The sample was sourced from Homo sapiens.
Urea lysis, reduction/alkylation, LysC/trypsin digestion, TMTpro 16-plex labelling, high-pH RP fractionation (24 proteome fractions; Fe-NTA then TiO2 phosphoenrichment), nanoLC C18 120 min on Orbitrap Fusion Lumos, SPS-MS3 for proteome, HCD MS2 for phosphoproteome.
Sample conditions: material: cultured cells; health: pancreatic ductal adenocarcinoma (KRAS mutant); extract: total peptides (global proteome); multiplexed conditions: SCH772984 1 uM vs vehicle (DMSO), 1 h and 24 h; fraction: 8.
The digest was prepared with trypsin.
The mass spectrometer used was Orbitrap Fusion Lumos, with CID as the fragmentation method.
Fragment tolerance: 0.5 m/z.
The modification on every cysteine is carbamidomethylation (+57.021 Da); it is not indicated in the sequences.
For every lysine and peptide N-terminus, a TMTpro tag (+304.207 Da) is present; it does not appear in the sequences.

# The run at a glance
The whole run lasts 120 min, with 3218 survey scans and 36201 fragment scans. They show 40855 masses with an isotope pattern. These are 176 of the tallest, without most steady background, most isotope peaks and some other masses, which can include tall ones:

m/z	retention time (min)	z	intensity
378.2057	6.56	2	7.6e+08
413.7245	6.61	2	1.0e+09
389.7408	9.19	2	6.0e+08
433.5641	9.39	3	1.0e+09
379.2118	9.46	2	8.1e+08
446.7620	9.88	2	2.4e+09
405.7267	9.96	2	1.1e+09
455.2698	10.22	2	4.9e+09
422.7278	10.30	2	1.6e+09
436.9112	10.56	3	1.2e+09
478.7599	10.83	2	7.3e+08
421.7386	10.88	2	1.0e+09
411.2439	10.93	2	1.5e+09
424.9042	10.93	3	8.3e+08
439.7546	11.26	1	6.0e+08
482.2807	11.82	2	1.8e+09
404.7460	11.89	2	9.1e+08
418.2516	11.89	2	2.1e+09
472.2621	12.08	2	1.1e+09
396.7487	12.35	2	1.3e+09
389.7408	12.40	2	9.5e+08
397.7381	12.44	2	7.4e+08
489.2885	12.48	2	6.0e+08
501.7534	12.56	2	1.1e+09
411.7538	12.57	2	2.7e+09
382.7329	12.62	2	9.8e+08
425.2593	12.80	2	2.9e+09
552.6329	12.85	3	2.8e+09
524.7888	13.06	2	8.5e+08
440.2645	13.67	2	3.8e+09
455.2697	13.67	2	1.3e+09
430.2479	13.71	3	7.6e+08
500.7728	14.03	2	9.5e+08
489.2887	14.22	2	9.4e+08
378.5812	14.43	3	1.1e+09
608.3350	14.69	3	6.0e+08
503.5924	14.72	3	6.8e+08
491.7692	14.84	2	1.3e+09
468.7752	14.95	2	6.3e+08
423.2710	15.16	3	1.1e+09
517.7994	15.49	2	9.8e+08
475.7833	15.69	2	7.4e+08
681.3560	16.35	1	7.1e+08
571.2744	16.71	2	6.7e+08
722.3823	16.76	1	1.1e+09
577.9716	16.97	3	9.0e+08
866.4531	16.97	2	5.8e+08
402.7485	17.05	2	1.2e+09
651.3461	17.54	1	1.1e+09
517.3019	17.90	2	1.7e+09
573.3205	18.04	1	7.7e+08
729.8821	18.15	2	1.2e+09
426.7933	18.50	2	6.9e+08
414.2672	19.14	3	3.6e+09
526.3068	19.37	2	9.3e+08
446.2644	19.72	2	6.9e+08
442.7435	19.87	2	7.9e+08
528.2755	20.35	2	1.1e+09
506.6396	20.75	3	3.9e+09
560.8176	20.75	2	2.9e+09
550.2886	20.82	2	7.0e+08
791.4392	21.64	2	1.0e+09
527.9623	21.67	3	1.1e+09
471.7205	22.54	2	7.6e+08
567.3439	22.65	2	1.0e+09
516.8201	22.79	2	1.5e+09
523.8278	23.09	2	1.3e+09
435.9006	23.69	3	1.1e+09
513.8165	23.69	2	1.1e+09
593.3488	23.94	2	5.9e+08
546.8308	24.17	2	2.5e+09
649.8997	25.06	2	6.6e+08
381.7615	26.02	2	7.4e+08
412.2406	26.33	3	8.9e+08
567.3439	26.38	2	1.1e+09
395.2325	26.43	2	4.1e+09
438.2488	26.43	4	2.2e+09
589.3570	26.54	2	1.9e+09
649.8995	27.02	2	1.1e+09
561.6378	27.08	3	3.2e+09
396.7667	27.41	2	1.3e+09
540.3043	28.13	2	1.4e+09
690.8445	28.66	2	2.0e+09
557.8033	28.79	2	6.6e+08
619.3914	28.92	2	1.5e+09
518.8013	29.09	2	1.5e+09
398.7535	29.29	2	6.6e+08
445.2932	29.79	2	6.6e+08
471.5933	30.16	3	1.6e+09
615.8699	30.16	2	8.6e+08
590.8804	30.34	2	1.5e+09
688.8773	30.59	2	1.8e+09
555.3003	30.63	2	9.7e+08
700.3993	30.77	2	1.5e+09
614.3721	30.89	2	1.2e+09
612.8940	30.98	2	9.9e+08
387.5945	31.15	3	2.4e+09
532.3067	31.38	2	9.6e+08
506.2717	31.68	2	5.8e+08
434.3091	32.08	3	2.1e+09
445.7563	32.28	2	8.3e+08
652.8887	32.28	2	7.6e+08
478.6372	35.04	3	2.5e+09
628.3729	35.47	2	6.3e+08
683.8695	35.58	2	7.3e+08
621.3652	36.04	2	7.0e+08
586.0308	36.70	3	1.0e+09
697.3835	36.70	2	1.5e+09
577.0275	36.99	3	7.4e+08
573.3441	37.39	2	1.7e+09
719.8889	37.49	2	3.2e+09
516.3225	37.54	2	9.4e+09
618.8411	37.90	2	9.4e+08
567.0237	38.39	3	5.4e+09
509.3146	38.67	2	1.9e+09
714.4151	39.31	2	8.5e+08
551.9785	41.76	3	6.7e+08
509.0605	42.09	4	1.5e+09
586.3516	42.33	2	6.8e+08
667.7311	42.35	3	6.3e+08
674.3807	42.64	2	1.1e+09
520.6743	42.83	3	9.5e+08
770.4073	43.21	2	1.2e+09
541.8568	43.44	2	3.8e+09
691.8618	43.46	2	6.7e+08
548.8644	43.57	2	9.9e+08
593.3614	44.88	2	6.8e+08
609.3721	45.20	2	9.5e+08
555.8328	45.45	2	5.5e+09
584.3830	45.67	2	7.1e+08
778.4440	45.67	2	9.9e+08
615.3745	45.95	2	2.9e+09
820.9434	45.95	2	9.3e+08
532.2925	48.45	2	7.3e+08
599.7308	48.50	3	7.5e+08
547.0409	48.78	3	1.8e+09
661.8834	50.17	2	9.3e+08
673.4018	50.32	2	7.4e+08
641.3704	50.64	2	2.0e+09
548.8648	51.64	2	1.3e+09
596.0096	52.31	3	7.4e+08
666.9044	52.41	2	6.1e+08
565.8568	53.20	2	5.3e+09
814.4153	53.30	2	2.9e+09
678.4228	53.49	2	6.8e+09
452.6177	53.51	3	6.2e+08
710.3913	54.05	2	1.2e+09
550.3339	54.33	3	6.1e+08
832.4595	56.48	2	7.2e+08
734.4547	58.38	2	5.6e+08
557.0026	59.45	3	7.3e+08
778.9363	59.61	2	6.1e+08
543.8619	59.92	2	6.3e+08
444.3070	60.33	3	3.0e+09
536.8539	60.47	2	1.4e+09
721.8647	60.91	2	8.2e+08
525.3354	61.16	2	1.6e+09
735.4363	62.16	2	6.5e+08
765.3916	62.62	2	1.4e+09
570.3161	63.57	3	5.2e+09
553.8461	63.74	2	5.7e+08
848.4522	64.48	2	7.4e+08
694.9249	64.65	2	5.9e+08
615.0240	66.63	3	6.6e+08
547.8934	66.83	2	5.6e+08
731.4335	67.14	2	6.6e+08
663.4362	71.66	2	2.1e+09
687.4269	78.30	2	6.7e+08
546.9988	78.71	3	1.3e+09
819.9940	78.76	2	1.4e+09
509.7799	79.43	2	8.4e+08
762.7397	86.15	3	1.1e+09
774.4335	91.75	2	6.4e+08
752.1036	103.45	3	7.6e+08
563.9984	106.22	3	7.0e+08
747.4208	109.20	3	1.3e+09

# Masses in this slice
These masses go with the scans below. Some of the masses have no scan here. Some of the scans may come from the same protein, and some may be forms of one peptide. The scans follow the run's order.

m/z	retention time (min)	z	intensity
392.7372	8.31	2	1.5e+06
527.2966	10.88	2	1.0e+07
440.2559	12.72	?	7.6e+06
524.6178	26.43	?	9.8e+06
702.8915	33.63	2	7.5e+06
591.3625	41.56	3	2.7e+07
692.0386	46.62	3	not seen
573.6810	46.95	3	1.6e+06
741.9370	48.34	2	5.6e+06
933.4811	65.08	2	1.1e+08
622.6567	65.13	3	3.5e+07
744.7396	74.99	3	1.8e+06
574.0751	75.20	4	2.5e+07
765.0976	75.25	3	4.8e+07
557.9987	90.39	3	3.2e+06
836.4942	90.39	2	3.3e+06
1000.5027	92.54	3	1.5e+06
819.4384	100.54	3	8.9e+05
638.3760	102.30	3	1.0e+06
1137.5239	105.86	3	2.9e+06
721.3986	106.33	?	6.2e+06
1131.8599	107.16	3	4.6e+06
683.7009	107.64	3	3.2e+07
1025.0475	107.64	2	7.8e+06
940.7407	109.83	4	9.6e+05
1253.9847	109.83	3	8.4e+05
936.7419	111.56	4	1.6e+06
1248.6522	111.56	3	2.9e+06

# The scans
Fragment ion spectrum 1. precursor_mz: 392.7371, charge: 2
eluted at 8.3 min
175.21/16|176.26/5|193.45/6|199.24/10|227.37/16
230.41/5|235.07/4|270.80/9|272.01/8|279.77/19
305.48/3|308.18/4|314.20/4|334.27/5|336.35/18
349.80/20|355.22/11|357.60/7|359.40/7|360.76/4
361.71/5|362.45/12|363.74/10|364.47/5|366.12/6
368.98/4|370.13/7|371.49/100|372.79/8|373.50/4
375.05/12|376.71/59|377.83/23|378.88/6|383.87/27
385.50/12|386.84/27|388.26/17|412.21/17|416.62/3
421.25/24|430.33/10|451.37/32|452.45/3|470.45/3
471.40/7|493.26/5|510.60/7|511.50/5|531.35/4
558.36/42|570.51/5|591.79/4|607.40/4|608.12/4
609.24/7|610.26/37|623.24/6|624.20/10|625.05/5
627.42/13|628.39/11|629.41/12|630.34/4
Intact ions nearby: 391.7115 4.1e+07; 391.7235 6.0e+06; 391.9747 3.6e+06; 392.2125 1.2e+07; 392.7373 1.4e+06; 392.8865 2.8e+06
Assigned peaks: no assignments
Ranked matches: not identified

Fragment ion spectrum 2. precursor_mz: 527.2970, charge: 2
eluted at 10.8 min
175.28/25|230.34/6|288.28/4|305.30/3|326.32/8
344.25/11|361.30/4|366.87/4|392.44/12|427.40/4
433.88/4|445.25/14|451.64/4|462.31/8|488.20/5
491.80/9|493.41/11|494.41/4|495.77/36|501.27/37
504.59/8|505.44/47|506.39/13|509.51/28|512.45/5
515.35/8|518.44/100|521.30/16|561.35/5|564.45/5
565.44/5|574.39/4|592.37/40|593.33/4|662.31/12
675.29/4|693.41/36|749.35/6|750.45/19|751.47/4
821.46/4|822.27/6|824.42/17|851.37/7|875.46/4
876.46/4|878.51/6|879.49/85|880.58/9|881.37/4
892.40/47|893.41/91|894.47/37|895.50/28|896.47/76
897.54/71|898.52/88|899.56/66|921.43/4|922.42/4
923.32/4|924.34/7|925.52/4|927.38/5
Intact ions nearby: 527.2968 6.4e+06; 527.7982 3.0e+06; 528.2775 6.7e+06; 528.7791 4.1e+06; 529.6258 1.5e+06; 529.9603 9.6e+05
Assigned peaks: {"175.28": "y1+", "361.30": "y3+", "462.31": "y4+", "561.35": "y5+", "662.31": "y6+", "392.44": "b1+", "493.41": "b2+", "592.37": "b3+", "693.41": "b4+", "750.45": "b5+", "879.49": "b6+", "344.25": "y3-NH3+", "445.25": "y4-NH3+", "574.39": "b3-H2O+", "564.45": "a3+", "518.44": "precursor-H2O++", "494.41": "b2+ M+1", "593.33": "b3+ M+1", "751.47": "b5+ M+1", "880.58": "b6+ M+1"}
Ranked matches:
1. STVTGER	very high, 99%

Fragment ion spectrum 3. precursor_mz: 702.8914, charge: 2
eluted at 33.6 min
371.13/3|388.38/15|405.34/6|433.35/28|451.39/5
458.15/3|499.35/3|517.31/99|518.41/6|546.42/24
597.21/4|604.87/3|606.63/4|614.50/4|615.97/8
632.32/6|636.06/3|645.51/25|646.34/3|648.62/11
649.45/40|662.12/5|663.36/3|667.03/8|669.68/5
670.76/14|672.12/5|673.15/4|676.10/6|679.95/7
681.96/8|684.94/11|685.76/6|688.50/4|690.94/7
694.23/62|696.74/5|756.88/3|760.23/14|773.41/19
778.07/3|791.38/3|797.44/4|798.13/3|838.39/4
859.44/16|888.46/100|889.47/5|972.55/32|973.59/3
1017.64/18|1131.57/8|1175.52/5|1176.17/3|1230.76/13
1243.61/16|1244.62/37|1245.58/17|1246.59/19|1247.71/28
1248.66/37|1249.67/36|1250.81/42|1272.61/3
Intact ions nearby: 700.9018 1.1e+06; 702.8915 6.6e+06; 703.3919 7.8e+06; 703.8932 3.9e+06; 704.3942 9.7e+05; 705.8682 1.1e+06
Assigned peaks: {"388.38": "y3+", "517.31": "y4+", "632.32": "y5+", "859.44": "y7+", "972.55": "y8+", "433.35": "b1+", "546.42": "b2+", "645.51": "b3+", "773.41": "b4+", "888.46": "b5+", "1017.64": "b6+", "1131.57": "b7+", "1230.76": "b8+", "499.35": "y4-H2O+", "405.34": "a1+", "694.23": "precursor-H2O++", "646.34": "b3+ M+1", "889.47": "b5+ M+1", "973.59": "y8+ M+1"}
Ranked matches:
1. QLVQDENVR	very high, 99%

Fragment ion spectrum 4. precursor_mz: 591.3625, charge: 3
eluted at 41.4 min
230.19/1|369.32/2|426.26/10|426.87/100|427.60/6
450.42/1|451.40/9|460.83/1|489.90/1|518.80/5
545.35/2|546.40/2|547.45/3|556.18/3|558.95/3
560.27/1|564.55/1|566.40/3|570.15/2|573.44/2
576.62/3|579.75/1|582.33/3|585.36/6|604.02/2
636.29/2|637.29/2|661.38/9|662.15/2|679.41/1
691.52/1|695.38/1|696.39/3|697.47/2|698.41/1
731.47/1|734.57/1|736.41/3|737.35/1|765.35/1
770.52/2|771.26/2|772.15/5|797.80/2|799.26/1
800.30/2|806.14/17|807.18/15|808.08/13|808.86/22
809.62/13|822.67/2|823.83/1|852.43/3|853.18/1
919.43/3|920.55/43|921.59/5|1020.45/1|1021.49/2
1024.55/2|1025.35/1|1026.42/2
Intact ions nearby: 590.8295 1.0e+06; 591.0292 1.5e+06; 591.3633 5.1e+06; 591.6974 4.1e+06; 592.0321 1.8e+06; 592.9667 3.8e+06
Assigned peaks: {"451.40": "y1+", "566.40": "y2+", "736.41": "y4+", "920.55": "y6+", "852.43": "b2+", "426.87": "b2++", "547.45": "b5++", "604.02": "b6++", "661.38": "b7++ or y3-H2O+", "737.35": "y4+ M+1"}
Ranked matches:
1. KDPSGLDK	very high, 99%

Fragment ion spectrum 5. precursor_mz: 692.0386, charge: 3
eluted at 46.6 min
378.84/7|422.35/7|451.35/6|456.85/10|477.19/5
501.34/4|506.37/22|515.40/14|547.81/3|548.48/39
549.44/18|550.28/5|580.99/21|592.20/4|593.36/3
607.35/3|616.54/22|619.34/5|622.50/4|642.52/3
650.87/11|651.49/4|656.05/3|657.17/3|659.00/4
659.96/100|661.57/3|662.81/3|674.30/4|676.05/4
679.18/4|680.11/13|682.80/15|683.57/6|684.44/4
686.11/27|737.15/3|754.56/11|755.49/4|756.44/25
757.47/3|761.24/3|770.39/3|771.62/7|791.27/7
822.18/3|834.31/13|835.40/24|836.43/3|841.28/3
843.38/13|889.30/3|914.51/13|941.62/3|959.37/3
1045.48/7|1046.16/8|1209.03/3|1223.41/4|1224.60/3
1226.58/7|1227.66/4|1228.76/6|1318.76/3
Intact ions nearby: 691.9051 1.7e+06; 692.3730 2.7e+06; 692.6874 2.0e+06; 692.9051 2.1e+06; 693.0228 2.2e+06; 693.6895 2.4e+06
Assigned peaks: {"914.51": "y10+", "1045.48": "y11+", "506.37": "b2+", "619.34": "b3+", "515.40": "b7++", "580.99": "b8++", "548.48": "b14+++", "456.85": "b6-H2O++", "616.54": "y13++ or b9++", "650.87": "b10-H2O++ or y14-H2O++", "659.96": "y14++ or b10++", "756.44": "y8+ or b4+", "843.38": "y9+ or b5+", "686.11": "precursor-H2O+++"}
Ranked matches:
1. SNIHSSVMASPGGLSAVR	very high, 99%

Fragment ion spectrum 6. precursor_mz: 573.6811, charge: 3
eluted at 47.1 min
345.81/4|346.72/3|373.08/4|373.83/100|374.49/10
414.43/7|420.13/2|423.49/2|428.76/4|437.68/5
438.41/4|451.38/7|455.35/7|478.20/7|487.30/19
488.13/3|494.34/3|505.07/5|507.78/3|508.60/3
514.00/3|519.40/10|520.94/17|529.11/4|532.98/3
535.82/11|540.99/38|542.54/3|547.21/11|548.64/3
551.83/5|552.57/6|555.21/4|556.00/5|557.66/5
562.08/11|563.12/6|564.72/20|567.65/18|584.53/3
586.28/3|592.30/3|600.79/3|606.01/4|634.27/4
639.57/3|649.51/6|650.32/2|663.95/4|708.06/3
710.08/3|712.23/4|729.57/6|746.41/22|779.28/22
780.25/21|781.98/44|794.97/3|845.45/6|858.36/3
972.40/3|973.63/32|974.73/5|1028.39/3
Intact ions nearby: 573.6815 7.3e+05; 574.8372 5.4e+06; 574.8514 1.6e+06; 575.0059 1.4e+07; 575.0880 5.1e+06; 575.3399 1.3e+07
Assigned peaks: {"451.38": "y1+", "649.51": "y3+", "746.41": "y4+", "373.83": "y4++", "519.40": "b2+", "973.63": "b6+", "487.30": "b6++", "535.82": "b7++", "567.65": "precursor-H2O+++", "650.32": "y3+ M+1", "974.73": "b6+ M+1"}
Ranked matches:
1. TIPTQQPPTK	very high, 99%

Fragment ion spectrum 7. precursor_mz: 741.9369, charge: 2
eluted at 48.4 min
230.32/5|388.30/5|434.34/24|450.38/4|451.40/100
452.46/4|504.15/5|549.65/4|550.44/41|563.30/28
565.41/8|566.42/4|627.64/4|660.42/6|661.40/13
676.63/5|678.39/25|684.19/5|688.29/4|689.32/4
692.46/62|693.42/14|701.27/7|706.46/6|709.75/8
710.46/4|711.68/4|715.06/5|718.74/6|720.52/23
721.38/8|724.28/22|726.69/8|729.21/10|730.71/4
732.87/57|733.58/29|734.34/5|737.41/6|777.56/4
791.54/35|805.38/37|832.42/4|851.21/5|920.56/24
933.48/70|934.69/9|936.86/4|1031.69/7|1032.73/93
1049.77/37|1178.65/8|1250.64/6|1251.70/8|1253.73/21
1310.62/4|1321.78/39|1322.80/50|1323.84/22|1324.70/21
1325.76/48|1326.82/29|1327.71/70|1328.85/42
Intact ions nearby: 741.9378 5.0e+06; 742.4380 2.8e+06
Assigned peaks: {"451.40": "y1+", "550.44": "y2+", "678.39": "y3+", "791.54": "y4+", "920.56": "y5+", "1049.77": "y6+", "434.34": "b1+", "563.30": "b2+", "692.46": "b3+", "805.38": "b4+", "933.48": "b5+", "1032.73": "b6+", "660.42": "y3-H2O+", "661.40": "y3-NH3+", "1031.69": "y6-H2O+", "777.56": "a4+", "732.87": "precursor-H2O++", "452.46": "y1+ M+1", "693.42": "b3+ M+1"}
Ranked matches:
1. EEELQVK	very high, 99%

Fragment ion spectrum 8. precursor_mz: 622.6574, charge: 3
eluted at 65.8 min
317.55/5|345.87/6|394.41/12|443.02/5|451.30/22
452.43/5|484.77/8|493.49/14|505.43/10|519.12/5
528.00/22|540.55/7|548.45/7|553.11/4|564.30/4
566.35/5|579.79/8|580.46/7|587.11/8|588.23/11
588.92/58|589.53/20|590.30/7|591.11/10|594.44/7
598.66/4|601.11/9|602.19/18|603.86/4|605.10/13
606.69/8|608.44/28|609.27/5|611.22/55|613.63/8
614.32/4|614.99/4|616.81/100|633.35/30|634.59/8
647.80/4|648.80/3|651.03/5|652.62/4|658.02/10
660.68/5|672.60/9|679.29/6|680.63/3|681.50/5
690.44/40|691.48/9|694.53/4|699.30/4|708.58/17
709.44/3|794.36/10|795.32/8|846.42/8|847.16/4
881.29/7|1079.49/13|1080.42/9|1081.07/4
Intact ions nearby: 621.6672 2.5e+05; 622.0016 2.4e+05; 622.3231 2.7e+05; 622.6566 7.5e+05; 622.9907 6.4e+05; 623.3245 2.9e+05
Assigned peaks: {"451.30": "y3+", "564.30": "y4+", "679.29": "y5+", "794.36": "y6+", "1079.49": "y9+", "588.92": "y10++", "681.50": "y12++", "505.43": "b2+", "633.35": "b3+", "690.44": "b4+", "394.41": "b5++", "493.49": "b7++", "594.44": "b9++", "708.58": "b11++", "846.42": "b13++", "608.44": "y11-H2O++", "528.00": "b8-H2O++", "616.81": "precursor-H2O+++", "452.43": "y3+ M+1", "691.48": "b4+ M+1", "1080.42": "y9+ M+1"}
Ranked matches:
1. TVQGPPTSDDIFER	very high, 99%

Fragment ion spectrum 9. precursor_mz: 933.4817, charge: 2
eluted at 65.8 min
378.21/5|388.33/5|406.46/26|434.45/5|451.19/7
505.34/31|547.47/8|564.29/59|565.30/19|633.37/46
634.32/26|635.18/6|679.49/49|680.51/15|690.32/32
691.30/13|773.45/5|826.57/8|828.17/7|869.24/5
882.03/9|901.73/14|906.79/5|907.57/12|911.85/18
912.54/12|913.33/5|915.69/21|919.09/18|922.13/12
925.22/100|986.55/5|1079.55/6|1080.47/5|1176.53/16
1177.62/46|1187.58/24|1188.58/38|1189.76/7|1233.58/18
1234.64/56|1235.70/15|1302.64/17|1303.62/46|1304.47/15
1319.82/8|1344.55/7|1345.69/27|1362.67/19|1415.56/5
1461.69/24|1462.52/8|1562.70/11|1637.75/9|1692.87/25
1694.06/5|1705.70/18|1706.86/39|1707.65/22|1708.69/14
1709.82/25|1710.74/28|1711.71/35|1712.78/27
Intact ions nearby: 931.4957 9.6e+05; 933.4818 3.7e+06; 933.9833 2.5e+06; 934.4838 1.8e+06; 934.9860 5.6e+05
Same neutral mass as scan 8, at another charge and at about the same time. Recurring here: that scan's b2+, b3+, b4+, y3+, y4+, y5+ and y9+.
Assigned peaks: {"451.19": "y3+", "564.29": "y4+", "679.49": "y5+", "1079.55": "y9+", "1176.53": "y10+", "1233.58": "y11+", "505.34": "b2+", "633.37": "b3+", "690.32": "b4+", "1187.58": "b9+", "1302.64": "b10+", "1562.70": "b12+", "1344.55": "y12-NH3+", "378.21": "a1+", "565.30": "y4+ M+1", "680.51": "y5+ M+1", "691.30": "b4+ M+1", "1080.47": "y9+ M+1"}
Ranked matches:
1. TVQGPPTSDDIFER	very high, 99%

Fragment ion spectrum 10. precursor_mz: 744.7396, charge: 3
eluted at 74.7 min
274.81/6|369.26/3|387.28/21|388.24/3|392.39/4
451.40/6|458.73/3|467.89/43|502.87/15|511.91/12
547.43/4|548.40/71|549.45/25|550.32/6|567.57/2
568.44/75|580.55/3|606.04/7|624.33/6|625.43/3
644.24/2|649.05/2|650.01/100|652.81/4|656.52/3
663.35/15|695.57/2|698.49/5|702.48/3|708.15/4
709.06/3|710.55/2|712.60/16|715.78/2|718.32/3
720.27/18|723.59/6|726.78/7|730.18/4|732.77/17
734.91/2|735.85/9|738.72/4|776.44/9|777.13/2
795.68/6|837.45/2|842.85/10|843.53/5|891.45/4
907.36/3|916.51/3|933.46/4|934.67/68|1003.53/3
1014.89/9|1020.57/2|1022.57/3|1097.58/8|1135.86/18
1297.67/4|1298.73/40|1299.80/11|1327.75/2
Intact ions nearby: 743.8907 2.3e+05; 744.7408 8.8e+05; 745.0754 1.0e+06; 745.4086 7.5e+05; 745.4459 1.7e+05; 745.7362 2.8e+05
Assigned peaks: {"451.40": "y1+", "548.40": "y2+", "274.81": "y2++", "663.35": "y3+", "837.45": "y5+", "934.67": "y6+", "467.89": "y6++", "1097.58": "y7+", "606.04": "y8++", "392.39": "b1+", "1022.57": "b7+", "511.91": "b7++", "1135.86": "b8+", "568.44": "b8++", "1298.73": "b9+", "650.01": "b9++", "698.49": "b10++", "842.85": "b13++", "891.45": "b14++", "916.51": "y6-H2O+", "502.87": "b7-H2O++", "732.77": "b11-H2O++", "776.44": "b12-H2O++", "1299.80": "b9+ M+1"}
Ranked matches:
1. SPPSYSVLYPSSDPK	very high, 99%

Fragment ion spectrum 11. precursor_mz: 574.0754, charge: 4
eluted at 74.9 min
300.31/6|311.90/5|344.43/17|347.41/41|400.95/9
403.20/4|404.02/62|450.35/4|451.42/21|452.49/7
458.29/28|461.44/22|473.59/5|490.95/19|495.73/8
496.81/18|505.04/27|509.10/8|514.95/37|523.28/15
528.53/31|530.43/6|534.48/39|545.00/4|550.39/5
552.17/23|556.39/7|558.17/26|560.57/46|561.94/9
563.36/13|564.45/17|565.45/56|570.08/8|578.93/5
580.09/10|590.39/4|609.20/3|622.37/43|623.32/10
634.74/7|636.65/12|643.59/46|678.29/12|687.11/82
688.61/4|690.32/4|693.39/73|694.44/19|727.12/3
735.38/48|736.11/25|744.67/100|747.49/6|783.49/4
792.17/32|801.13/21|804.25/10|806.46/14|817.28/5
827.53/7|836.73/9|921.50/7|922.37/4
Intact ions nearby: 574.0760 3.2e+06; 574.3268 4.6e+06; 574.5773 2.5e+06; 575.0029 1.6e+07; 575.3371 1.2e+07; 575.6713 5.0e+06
Assigned peaks: {"451.42": "y1+", "550.39": "y2+", "344.43": "y3++", "400.95": "y4++", "514.95": "y6++", "578.93": "y7++", "643.59": "y8++", "687.11": "y9++", "744.67": "y10++", "496.81": "y10+++", "801.13": "y11++", "534.48": "y11+++", "836.73": "y12++", "558.17": "y12+++", "523.28": "b2+", "622.37": "b3+", "693.39": "b4+", "806.46": "b5+", "461.44": "b6++", "505.04": "b7++", "690.32": "b10++", "747.49": "b11++", "804.25": "b12++", "783.49": "y4-NH3+", "560.57": "b8-H2O++", "458.29": "y9+++ or y5++", "452.49": "y1+ M+1", "623.32": "b3+ M+1", "694.44": "b4+ M+1"}
Ranked matches:
1. FAVALDSEQNNIHVK	very high, 99%

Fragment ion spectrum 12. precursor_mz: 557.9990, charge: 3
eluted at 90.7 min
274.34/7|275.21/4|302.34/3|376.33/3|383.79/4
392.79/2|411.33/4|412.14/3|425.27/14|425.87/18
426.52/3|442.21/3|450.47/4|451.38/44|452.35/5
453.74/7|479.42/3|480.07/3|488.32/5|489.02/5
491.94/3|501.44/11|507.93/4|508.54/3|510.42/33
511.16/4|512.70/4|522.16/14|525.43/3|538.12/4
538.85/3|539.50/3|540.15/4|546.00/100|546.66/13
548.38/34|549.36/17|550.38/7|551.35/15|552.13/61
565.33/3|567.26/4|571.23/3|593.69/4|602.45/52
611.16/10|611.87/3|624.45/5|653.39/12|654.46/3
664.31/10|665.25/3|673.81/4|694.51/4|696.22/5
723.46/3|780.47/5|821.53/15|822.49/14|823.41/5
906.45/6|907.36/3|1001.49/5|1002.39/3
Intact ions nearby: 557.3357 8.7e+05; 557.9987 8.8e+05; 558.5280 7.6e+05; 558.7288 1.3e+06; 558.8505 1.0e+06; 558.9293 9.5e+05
Assigned peaks: {"451.38": "y1+", "653.39": "y3+", "383.79": "y4++", "489.02": "y6++", "696.22": "b3+", "906.45": "b5+", "510.42": "b6++", "611.16": "b8++", "501.44": "b6-H2O++", "602.45": "b8-H2O++", "452.35": "y1+ M+1", "654.46": "y3+ M+1", "907.36": "b5+ M+1"}
Ranked matches:
1. DEFPLLTTK	very high, 99%

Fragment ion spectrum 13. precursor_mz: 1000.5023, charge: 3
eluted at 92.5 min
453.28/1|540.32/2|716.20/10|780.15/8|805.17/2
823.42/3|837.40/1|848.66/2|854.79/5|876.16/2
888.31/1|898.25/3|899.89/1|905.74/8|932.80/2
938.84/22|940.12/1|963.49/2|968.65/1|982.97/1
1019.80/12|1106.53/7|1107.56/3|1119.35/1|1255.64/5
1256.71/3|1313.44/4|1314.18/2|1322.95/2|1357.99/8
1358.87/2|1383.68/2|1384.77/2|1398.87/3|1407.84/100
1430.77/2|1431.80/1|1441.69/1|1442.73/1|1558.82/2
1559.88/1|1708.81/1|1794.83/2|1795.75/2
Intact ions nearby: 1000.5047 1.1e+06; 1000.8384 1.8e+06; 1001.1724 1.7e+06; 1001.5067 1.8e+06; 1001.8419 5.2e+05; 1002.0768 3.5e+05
Assigned peaks: {"1441.69": "y15+", "823.42": "b5+", "1019.80": "b7+", "1106.53": "b8+", "716.20": "b11++", "1558.82": "b12+", "780.15": "b12++", "1357.99": "b24++", "938.84": "y19-H2O++ or b25+++", "1107.56": "b8+ M+1", "1442.73": "y15+ M+1", "1559.88": "b12+ M+1"}
Ranked matches:
1. SCSPSPVSPQVQPQAADTISDSVAVPA	low, 60%
2. anything else	low, 40%

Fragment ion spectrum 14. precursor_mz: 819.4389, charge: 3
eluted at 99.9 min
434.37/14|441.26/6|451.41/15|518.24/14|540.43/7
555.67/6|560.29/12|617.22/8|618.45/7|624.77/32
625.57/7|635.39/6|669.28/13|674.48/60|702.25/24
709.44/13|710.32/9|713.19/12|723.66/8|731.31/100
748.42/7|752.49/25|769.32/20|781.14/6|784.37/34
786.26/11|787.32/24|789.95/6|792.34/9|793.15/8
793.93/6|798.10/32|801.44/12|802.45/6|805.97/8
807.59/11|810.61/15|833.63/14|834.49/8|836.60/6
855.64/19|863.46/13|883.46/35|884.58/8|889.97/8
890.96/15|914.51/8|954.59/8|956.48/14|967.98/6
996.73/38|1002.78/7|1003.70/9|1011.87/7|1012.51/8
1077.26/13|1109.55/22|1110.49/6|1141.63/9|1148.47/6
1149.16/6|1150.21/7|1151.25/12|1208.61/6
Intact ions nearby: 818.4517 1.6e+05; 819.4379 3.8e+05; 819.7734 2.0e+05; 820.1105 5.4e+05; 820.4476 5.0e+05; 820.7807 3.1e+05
Assigned peaks: {"441.26": "y3+", "669.28": "y5+", "784.37": "y6+", "883.46": "y7+", "1109.55": "y9+", "1208.61": "y10+", "863.46": "y14++", "1012.51": "y17++", "434.37": "b1+", "956.48": "b6+", "624.77": "b8++", "674.48": "b9++", "787.32": "b11++", "1077.26": "b16++", "1141.63": "b17++", "805.97": "y13-H2O++", "954.59": "y16-H2O++", "731.31": "b4+ or b10++", "884.58": "y7+ M+1", "1110.49": "y9+ M+1"}
Ranked matches:
1. EPSLPQYEVLIVDEVHER	very high, 99%

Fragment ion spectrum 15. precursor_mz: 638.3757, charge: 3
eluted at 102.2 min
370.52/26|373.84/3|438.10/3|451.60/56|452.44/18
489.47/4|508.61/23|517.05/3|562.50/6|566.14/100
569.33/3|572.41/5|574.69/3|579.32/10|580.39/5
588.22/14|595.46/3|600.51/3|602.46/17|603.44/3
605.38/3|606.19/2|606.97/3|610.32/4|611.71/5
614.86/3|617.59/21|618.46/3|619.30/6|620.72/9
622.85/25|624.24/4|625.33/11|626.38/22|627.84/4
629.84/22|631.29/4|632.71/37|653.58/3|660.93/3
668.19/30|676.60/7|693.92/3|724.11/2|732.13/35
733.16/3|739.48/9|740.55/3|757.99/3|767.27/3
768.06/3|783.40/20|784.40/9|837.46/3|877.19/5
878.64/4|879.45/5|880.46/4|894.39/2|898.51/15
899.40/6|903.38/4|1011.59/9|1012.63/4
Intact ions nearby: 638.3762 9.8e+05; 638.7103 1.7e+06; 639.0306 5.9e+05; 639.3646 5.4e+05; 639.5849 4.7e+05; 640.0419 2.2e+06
Assigned peaks: {"579.32": "y2+", "783.40": "y4+", "898.51": "y5+", "1011.59": "y6+", "588.22": "y7++", "489.47": "b2+", "602.46": "b3+", "739.48": "b4+", "370.52": "b4++", "451.60": "b5++", "508.61": "b6++", "566.14": "b7++", "668.19": "b9++", "732.13": "b10++", "632.71": "precursor-H2O+++", "603.44": "b3+ M+1", "740.55": "b4+ M+1", "784.40": "y4+ M+1", "899.40": "y5+ M+1", "1012.63": "y6+ M+1"}
Ranked matches:
1. ALLHYLDFGQK	very high, 99%

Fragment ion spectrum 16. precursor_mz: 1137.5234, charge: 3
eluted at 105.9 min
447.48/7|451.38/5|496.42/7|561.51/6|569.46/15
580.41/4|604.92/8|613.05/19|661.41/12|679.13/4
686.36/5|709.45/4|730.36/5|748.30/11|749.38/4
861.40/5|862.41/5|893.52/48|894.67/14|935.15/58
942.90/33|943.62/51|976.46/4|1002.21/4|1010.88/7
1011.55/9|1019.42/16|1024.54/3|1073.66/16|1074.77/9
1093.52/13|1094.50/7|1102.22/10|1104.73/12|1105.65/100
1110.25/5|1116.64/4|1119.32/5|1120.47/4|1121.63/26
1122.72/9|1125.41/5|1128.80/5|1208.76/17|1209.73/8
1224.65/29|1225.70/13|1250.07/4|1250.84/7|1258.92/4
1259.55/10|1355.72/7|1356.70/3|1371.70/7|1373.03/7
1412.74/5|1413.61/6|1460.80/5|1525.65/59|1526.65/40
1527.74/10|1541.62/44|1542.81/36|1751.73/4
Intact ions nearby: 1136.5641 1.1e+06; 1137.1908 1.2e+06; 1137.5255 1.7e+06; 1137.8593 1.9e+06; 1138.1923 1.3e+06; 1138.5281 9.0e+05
Assigned peaks: {"451.38": "y1+", "580.41": "y2+", "709.45": "y3+", "893.52": "y5+", "447.48": "y5++", "569.46": "y7++", "1224.65": "y8+", "613.05": "y8++", "1371.70": "y9+", "686.36": "y9++", "942.90": "y14++", "1412.74": "b9+", "1525.65": "b10+", "1751.73": "b12+", "1093.52": "b16++", "1105.65": "y17-H2O++", "1250.07": "b19-H2O++", "1225.70": "y8+ M+1", "1526.65": "b10+ M+1"}
Ranked matches:
1. WDNDDMTDDIPESSLFSPM[Oxidation]PSEEK via the M+1 peak	moderate, 75%
2. WDNDDM[Oxidation]TDDIPESSLFSPMPSEEK via the M+1 peak	very low, 15%
The fragments leave the site open.

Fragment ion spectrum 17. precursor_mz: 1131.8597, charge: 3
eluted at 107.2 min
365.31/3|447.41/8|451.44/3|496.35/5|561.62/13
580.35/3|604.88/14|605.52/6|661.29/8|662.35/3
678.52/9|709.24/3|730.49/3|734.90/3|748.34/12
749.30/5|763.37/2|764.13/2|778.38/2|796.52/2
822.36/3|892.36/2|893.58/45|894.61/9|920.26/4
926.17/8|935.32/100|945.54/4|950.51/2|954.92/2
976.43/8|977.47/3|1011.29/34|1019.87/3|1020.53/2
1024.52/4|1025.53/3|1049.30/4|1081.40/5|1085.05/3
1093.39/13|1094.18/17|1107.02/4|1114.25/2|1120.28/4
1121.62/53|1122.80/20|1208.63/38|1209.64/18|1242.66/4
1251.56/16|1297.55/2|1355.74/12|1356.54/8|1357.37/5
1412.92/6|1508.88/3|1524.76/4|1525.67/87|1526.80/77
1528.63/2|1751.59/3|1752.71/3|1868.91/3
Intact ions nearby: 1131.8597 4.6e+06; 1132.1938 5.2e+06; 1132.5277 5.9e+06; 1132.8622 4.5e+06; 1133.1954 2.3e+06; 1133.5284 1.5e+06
Assigned peaks: {"451.44": "y1+", "580.35": "y2+", "796.52": "y4+", "893.58": "y5+", "447.41": "y5++", "1024.52": "y6+", "1121.62": "y7+", "561.62": "y7++", "1208.63": "y8+", "604.88": "y8++", "1355.74": "y9+", "678.52": "y9++", "734.90": "y10++", "1868.91": "y14+", "935.32": "y14++", "1049.30": "y16++", "950.51": "b5+", "1081.40": "b6+", "1297.55": "b8+", "1525.67": "b10+", "1093.39": "b16++", "926.17": "y14-H2O++", "1011.29": "b15-H2O++", "894.61": "y5+ M+1", "1025.53": "y6+ M+1", "1122.80": "y7+ M+1", "1209.64": "y8+ M+1", "1526.80": "b10+ M+1"}
Ranked matches:
1. WDNDDMTDDIPESSLFSPMPSEEK	very high, 99%

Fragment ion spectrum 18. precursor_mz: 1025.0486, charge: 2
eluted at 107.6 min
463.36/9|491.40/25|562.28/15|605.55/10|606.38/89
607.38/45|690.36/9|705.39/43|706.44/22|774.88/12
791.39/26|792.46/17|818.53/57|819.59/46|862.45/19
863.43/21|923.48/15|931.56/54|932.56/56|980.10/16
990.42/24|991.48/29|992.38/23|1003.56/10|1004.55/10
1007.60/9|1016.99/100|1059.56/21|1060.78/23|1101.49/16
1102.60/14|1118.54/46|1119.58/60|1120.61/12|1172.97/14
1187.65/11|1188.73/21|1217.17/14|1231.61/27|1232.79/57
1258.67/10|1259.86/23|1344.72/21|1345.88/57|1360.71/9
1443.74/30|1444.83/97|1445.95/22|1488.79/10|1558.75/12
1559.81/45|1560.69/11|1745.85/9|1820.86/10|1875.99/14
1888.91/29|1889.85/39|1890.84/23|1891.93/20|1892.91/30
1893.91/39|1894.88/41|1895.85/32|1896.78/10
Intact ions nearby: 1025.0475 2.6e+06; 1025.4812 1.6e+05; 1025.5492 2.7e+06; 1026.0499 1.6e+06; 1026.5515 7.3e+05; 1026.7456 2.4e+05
Assigned peaks: {"562.28": "y4+", "690.36": "y5+", "791.39": "y6+", "862.45": "y7+", "990.42": "y8+", "1118.54": "y9+", "1231.61": "y10+", "1344.72": "y11+", "1443.74": "y12+", "1558.75": "y13+", "491.40": "b1+", "606.38": "b2+", "705.39": "b3+", "818.53": "b4+", "931.56": "b5+", "1059.56": "b6+", "1187.65": "b7+", "1258.67": "b8+", "1101.49": "y9-NH3+", "463.36": "a1+", "1016.99": "precursor-NH3++", "607.38": "b2+ M+1", "706.44": "b3+ M+1"}
Ranked matches:
1. WDVLIQQATQCLNR	very high, 99%

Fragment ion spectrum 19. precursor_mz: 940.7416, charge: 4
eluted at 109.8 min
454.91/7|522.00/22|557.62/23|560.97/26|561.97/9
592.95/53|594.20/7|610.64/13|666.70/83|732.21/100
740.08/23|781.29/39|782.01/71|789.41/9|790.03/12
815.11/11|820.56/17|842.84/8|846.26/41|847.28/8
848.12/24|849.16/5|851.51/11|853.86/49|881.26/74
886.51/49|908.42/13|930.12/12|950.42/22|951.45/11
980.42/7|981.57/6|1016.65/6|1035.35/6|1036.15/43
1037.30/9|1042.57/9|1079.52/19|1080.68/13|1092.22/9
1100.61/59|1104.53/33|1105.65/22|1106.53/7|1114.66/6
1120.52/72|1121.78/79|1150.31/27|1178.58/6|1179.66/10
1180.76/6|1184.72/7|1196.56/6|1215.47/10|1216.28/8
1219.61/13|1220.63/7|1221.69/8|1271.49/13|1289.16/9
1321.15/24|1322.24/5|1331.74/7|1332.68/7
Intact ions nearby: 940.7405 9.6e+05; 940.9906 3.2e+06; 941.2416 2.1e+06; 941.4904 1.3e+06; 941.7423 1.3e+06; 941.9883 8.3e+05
Assigned peaks: {"908.42": "y8+", "454.91": "y8++", "1120.52": "y10+", "560.97": "y10++", "1219.61": "y11+", "610.64": "y11++", "1215.47": "y23++", "1042.57": "b7+", "522.00": "b7++", "1184.72": "b9+", "592.95": "b9++", "1331.74": "b10+", "1221.69": "b21++", "1271.49": "b22++", "1321.15": "b23++", "732.21": "b4+ or b11++", "1220.63": "y11+ M+1"}
Ranked matches:
1. ALQDPNVAAFMVEPIQGEAGVVVPDPGYLM[Oxidation]GVR	high, 90%

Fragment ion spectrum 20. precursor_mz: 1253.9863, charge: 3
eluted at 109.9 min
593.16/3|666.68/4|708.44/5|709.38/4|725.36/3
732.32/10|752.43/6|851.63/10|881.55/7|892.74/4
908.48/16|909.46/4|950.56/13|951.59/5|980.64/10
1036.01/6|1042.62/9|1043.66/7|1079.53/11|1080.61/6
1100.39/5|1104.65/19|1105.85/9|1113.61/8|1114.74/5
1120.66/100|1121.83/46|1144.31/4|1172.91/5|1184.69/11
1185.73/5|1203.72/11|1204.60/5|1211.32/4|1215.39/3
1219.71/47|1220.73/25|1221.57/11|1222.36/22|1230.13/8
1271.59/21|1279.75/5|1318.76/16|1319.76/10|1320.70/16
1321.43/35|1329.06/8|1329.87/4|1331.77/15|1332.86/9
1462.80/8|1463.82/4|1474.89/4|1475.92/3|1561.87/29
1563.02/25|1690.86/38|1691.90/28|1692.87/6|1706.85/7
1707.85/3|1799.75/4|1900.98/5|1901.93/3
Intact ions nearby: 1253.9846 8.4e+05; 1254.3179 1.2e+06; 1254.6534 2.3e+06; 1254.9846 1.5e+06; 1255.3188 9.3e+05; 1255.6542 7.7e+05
Same neutral mass as scan 19, in a different charge state and at about the same time. Recurring here: that scan's b9+, b10+, b22++, b23++, y8+, y10+, y11+ and y23++.
Assigned peaks: {"908.48": "y8+", "1120.66": "y10+", "1219.71": "y11+", "1318.76": "y12+", "1474.89": "y14+", "1100.39": "y21++", "1215.39": "y23++", "1042.62": "b7+", "1113.61": "b8+", "1184.69": "b9+", "1331.77": "b10+", "1462.80": "b11+", "1561.87": "b12+", "1690.86": "b13+", "1900.98": "b15+", "1271.59": "b22++", "1320.70": "b23++", "1279.75": "y24-H2O++", "909.46": "y8+ M+1", "1114.74": "b8+ M+1", "1121.83": "y10+ M+1", "1185.73": "b9+ M+1", "1220.73": "y11+ M+1", "1319.76": "y12+ M+1", "1332.86": "b10+ M+1", "1463.82": "b11+ M+1", "1475.92": "y14+ M+1", "1563.02": "b12+ M+1", "1691.90": "b13+ M+1", "1901.93": "b15+ M+1"}
Ranked matches:
1. ALQDPNVAAFMVEPIQGEAGVVVPDPGYLM[Oxidation]GVR	very high, 98%

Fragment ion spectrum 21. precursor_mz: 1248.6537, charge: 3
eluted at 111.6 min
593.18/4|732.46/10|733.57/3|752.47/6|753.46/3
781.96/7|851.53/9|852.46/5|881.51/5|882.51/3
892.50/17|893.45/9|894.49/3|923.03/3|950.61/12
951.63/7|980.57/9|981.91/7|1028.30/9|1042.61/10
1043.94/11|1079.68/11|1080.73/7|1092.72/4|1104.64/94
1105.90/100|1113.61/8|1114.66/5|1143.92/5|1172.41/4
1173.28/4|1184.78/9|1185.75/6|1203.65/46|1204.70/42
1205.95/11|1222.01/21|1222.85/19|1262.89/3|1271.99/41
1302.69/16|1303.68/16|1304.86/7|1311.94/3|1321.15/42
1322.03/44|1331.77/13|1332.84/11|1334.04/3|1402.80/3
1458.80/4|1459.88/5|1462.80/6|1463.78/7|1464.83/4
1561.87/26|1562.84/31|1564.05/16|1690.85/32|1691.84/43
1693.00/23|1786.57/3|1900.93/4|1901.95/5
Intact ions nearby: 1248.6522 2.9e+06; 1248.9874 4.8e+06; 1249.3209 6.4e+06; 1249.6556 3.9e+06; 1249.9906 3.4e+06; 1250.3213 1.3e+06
Compared with scan 20, this peptide measures about 16.00 Da lighter. Recurring here: scan 20's b8+, b9+, b10+, b11+, b12+, b13+, b15+ and b23++. Moved by the same mass: scan 20's y8+ to 892.50, y10+ to 1104.64, y11+ to 1203.65, y12+ to 1302.69, y14+ to 1458.80.
Assigned peaks: {"892.50": "y8+", "1104.64": "y10+", "1203.65": "y11+", "1302.69": "y12+", "1458.80": "y14+", "732.46": "b4+", "1042.61": "b7+", "1113.61": "b8+", "1184.78": "b9+", "1331.77": "b10+", "1462.80": "b11+", "1561.87": "b12+", "1690.85": "b13+", "1900.93": "b15+", "1043.94": "b17++", "1172.41": "b20++", "1222.01": "b21++", "1321.15": "b23++", "1311.94": "b23-H2O++", "1303.68": "a10+", "733.57": "b4+ M+1", "893.45": "y8+ M+1", "1114.66": "b8+ M+1", "1185.75": "b9+ M+1", "1204.70": "y11+ M+1", "1332.84": "b10+ M+1", "1562.84": "b12+ M+1", "1901.95": "b15+ M+1"}
Ranked matches:
1. ALQDPNVAAFMVEPIQGEAGVVVPDPGYLMGVR	high, 90%

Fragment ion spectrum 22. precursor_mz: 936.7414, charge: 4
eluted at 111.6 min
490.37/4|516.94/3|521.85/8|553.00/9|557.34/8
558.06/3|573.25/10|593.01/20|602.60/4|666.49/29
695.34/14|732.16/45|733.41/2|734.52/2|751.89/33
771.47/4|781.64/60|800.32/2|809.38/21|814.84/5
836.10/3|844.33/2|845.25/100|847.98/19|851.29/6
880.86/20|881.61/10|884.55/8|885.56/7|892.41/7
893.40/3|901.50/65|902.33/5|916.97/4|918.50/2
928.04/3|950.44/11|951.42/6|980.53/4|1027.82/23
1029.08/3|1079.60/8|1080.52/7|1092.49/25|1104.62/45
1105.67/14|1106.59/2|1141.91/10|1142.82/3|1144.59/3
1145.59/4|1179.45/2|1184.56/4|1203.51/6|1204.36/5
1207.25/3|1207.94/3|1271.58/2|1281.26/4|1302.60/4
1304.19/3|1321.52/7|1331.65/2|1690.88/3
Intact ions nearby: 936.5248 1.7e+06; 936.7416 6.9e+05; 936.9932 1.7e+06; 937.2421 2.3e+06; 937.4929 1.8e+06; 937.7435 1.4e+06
Same neutral mass as scan 21, at another charge and at about the same time. The peaks in common include that scan's b9+, b10+, b13+, y8+, y10+, y11+ and y12+.
Assigned peaks: {"892.41": "y8+", "1104.62": "y10+", "553.00": "y10++", "1203.51": "y11+", "1302.60": "y12+", "1027.82": "y20++", "1092.49": "y21++", "1141.91": "y22++", "1207.25": "y23++", "521.85": "b7++", "1184.56": "b9+", "593.01": "b9++", "1331.65": "b10+", "666.49": "b10++", "781.64": "b12++", "1690.88": "b13+", "557.34": "y5-H2O+ or b8++", "732.16": "b11++ or b4+", "893.40": "y8+ M+1", "1105.67": "y10+ M+1", "1204.36": "y11+ M+1"}
Ranked matches:
1. ALQDPNVAAFMVEPIQGEAGVVVPDPGYLMGVR	high, 90%

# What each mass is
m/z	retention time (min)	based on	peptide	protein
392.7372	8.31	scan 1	unknown	-
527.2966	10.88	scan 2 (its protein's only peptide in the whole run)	STVTGER	CASC3 (rests on one peptide)
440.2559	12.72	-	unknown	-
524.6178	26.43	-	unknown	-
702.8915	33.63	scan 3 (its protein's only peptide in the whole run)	QLVQDENVR	PTPMT1 (rests on one peptide)
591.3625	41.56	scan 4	KDPSGLDK	ANLN
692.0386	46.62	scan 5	SNIHSSVMASPGGLSAVR	ANLN
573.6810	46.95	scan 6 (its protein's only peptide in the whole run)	TIPTQQPPTK	SH3D19 (rests on one peptide)
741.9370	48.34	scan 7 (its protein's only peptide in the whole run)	EEELQVK	BTN2A1 (rests on one peptide)
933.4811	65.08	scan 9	TVQGPPTSDDIFER	OAT
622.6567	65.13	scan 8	TVQGPPTSDDIFER	OAT
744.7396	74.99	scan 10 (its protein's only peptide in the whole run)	SPPSYSVLYPSSDPK	SYNPO (rests on one peptide)
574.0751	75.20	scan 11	FAVALDSEQNNIHVK	SUPT5H
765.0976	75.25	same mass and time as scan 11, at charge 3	FAVALDSEQNNIHVK	SUPT5H
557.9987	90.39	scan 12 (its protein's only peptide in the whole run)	DEFPLLTTK	TYMS (rests on one peptide)
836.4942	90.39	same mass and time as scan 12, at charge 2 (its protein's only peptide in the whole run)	DEFPLLTTK	TYMS (rests on one peptide)
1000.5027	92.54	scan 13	SCSPSPVSPQVQPQAADTISDSVAVPA (uncertain)	ANLN, if the peptide is right
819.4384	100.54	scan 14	EPSLPQYEVLIVDEVHER	DHX34
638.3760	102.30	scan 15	ALLHYLDFGQK	DHX34
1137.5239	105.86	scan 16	WDNDDMTDDIPESSLFSPM[Oxidation]PSEEK via the M+1 peak (site uncertain)	ANLN
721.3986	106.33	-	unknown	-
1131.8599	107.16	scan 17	WDNDDMTDDIPESSLFSPMPSEEK	ANLN
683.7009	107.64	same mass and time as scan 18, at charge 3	WDVLIQQATQCLNR	HNRNPUL1
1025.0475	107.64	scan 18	WDVLIQQATQCLNR	HNRNPUL1
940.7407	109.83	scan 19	ALQDPNVAAFMVEPIQGEAGVVVPDPGYLM[Oxidation]GVR	OAT
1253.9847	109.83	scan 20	ALQDPNVAAFMVEPIQGEAGVVVPDPGYLM[Oxidation]GVR	OAT
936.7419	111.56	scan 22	ALQDPNVAAFMVEPIQGEAGVVVPDPGYLMGVR	OAT
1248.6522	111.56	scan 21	ALQDPNVAAFMVEPIQGEAGVVVPDPGYLMGVR	OAT

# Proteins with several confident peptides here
- Scans 4, 5, 16 and 17: 3 peptides of Anillin (ANLN, Q9NQW6). These scans cover residues 156-179, 888-895 and 918-935 of its 1124 residues. Scan 13 may belong here too.
- Scans 8, 9, 19, 20, 21 and 22: 2 peptides of Ornithine aminotransferase, mitochondrial (OAT, P04181). These scans cover residues 33-46 and 218-250 of its 439 residues.
- Scans 14 and 15: 2 peptides of Probable ATP-dependent RNA helicase DHX34 (DHX34, Q14147). These scans cover residues 136-146 and 267-284 of its 1143 residues.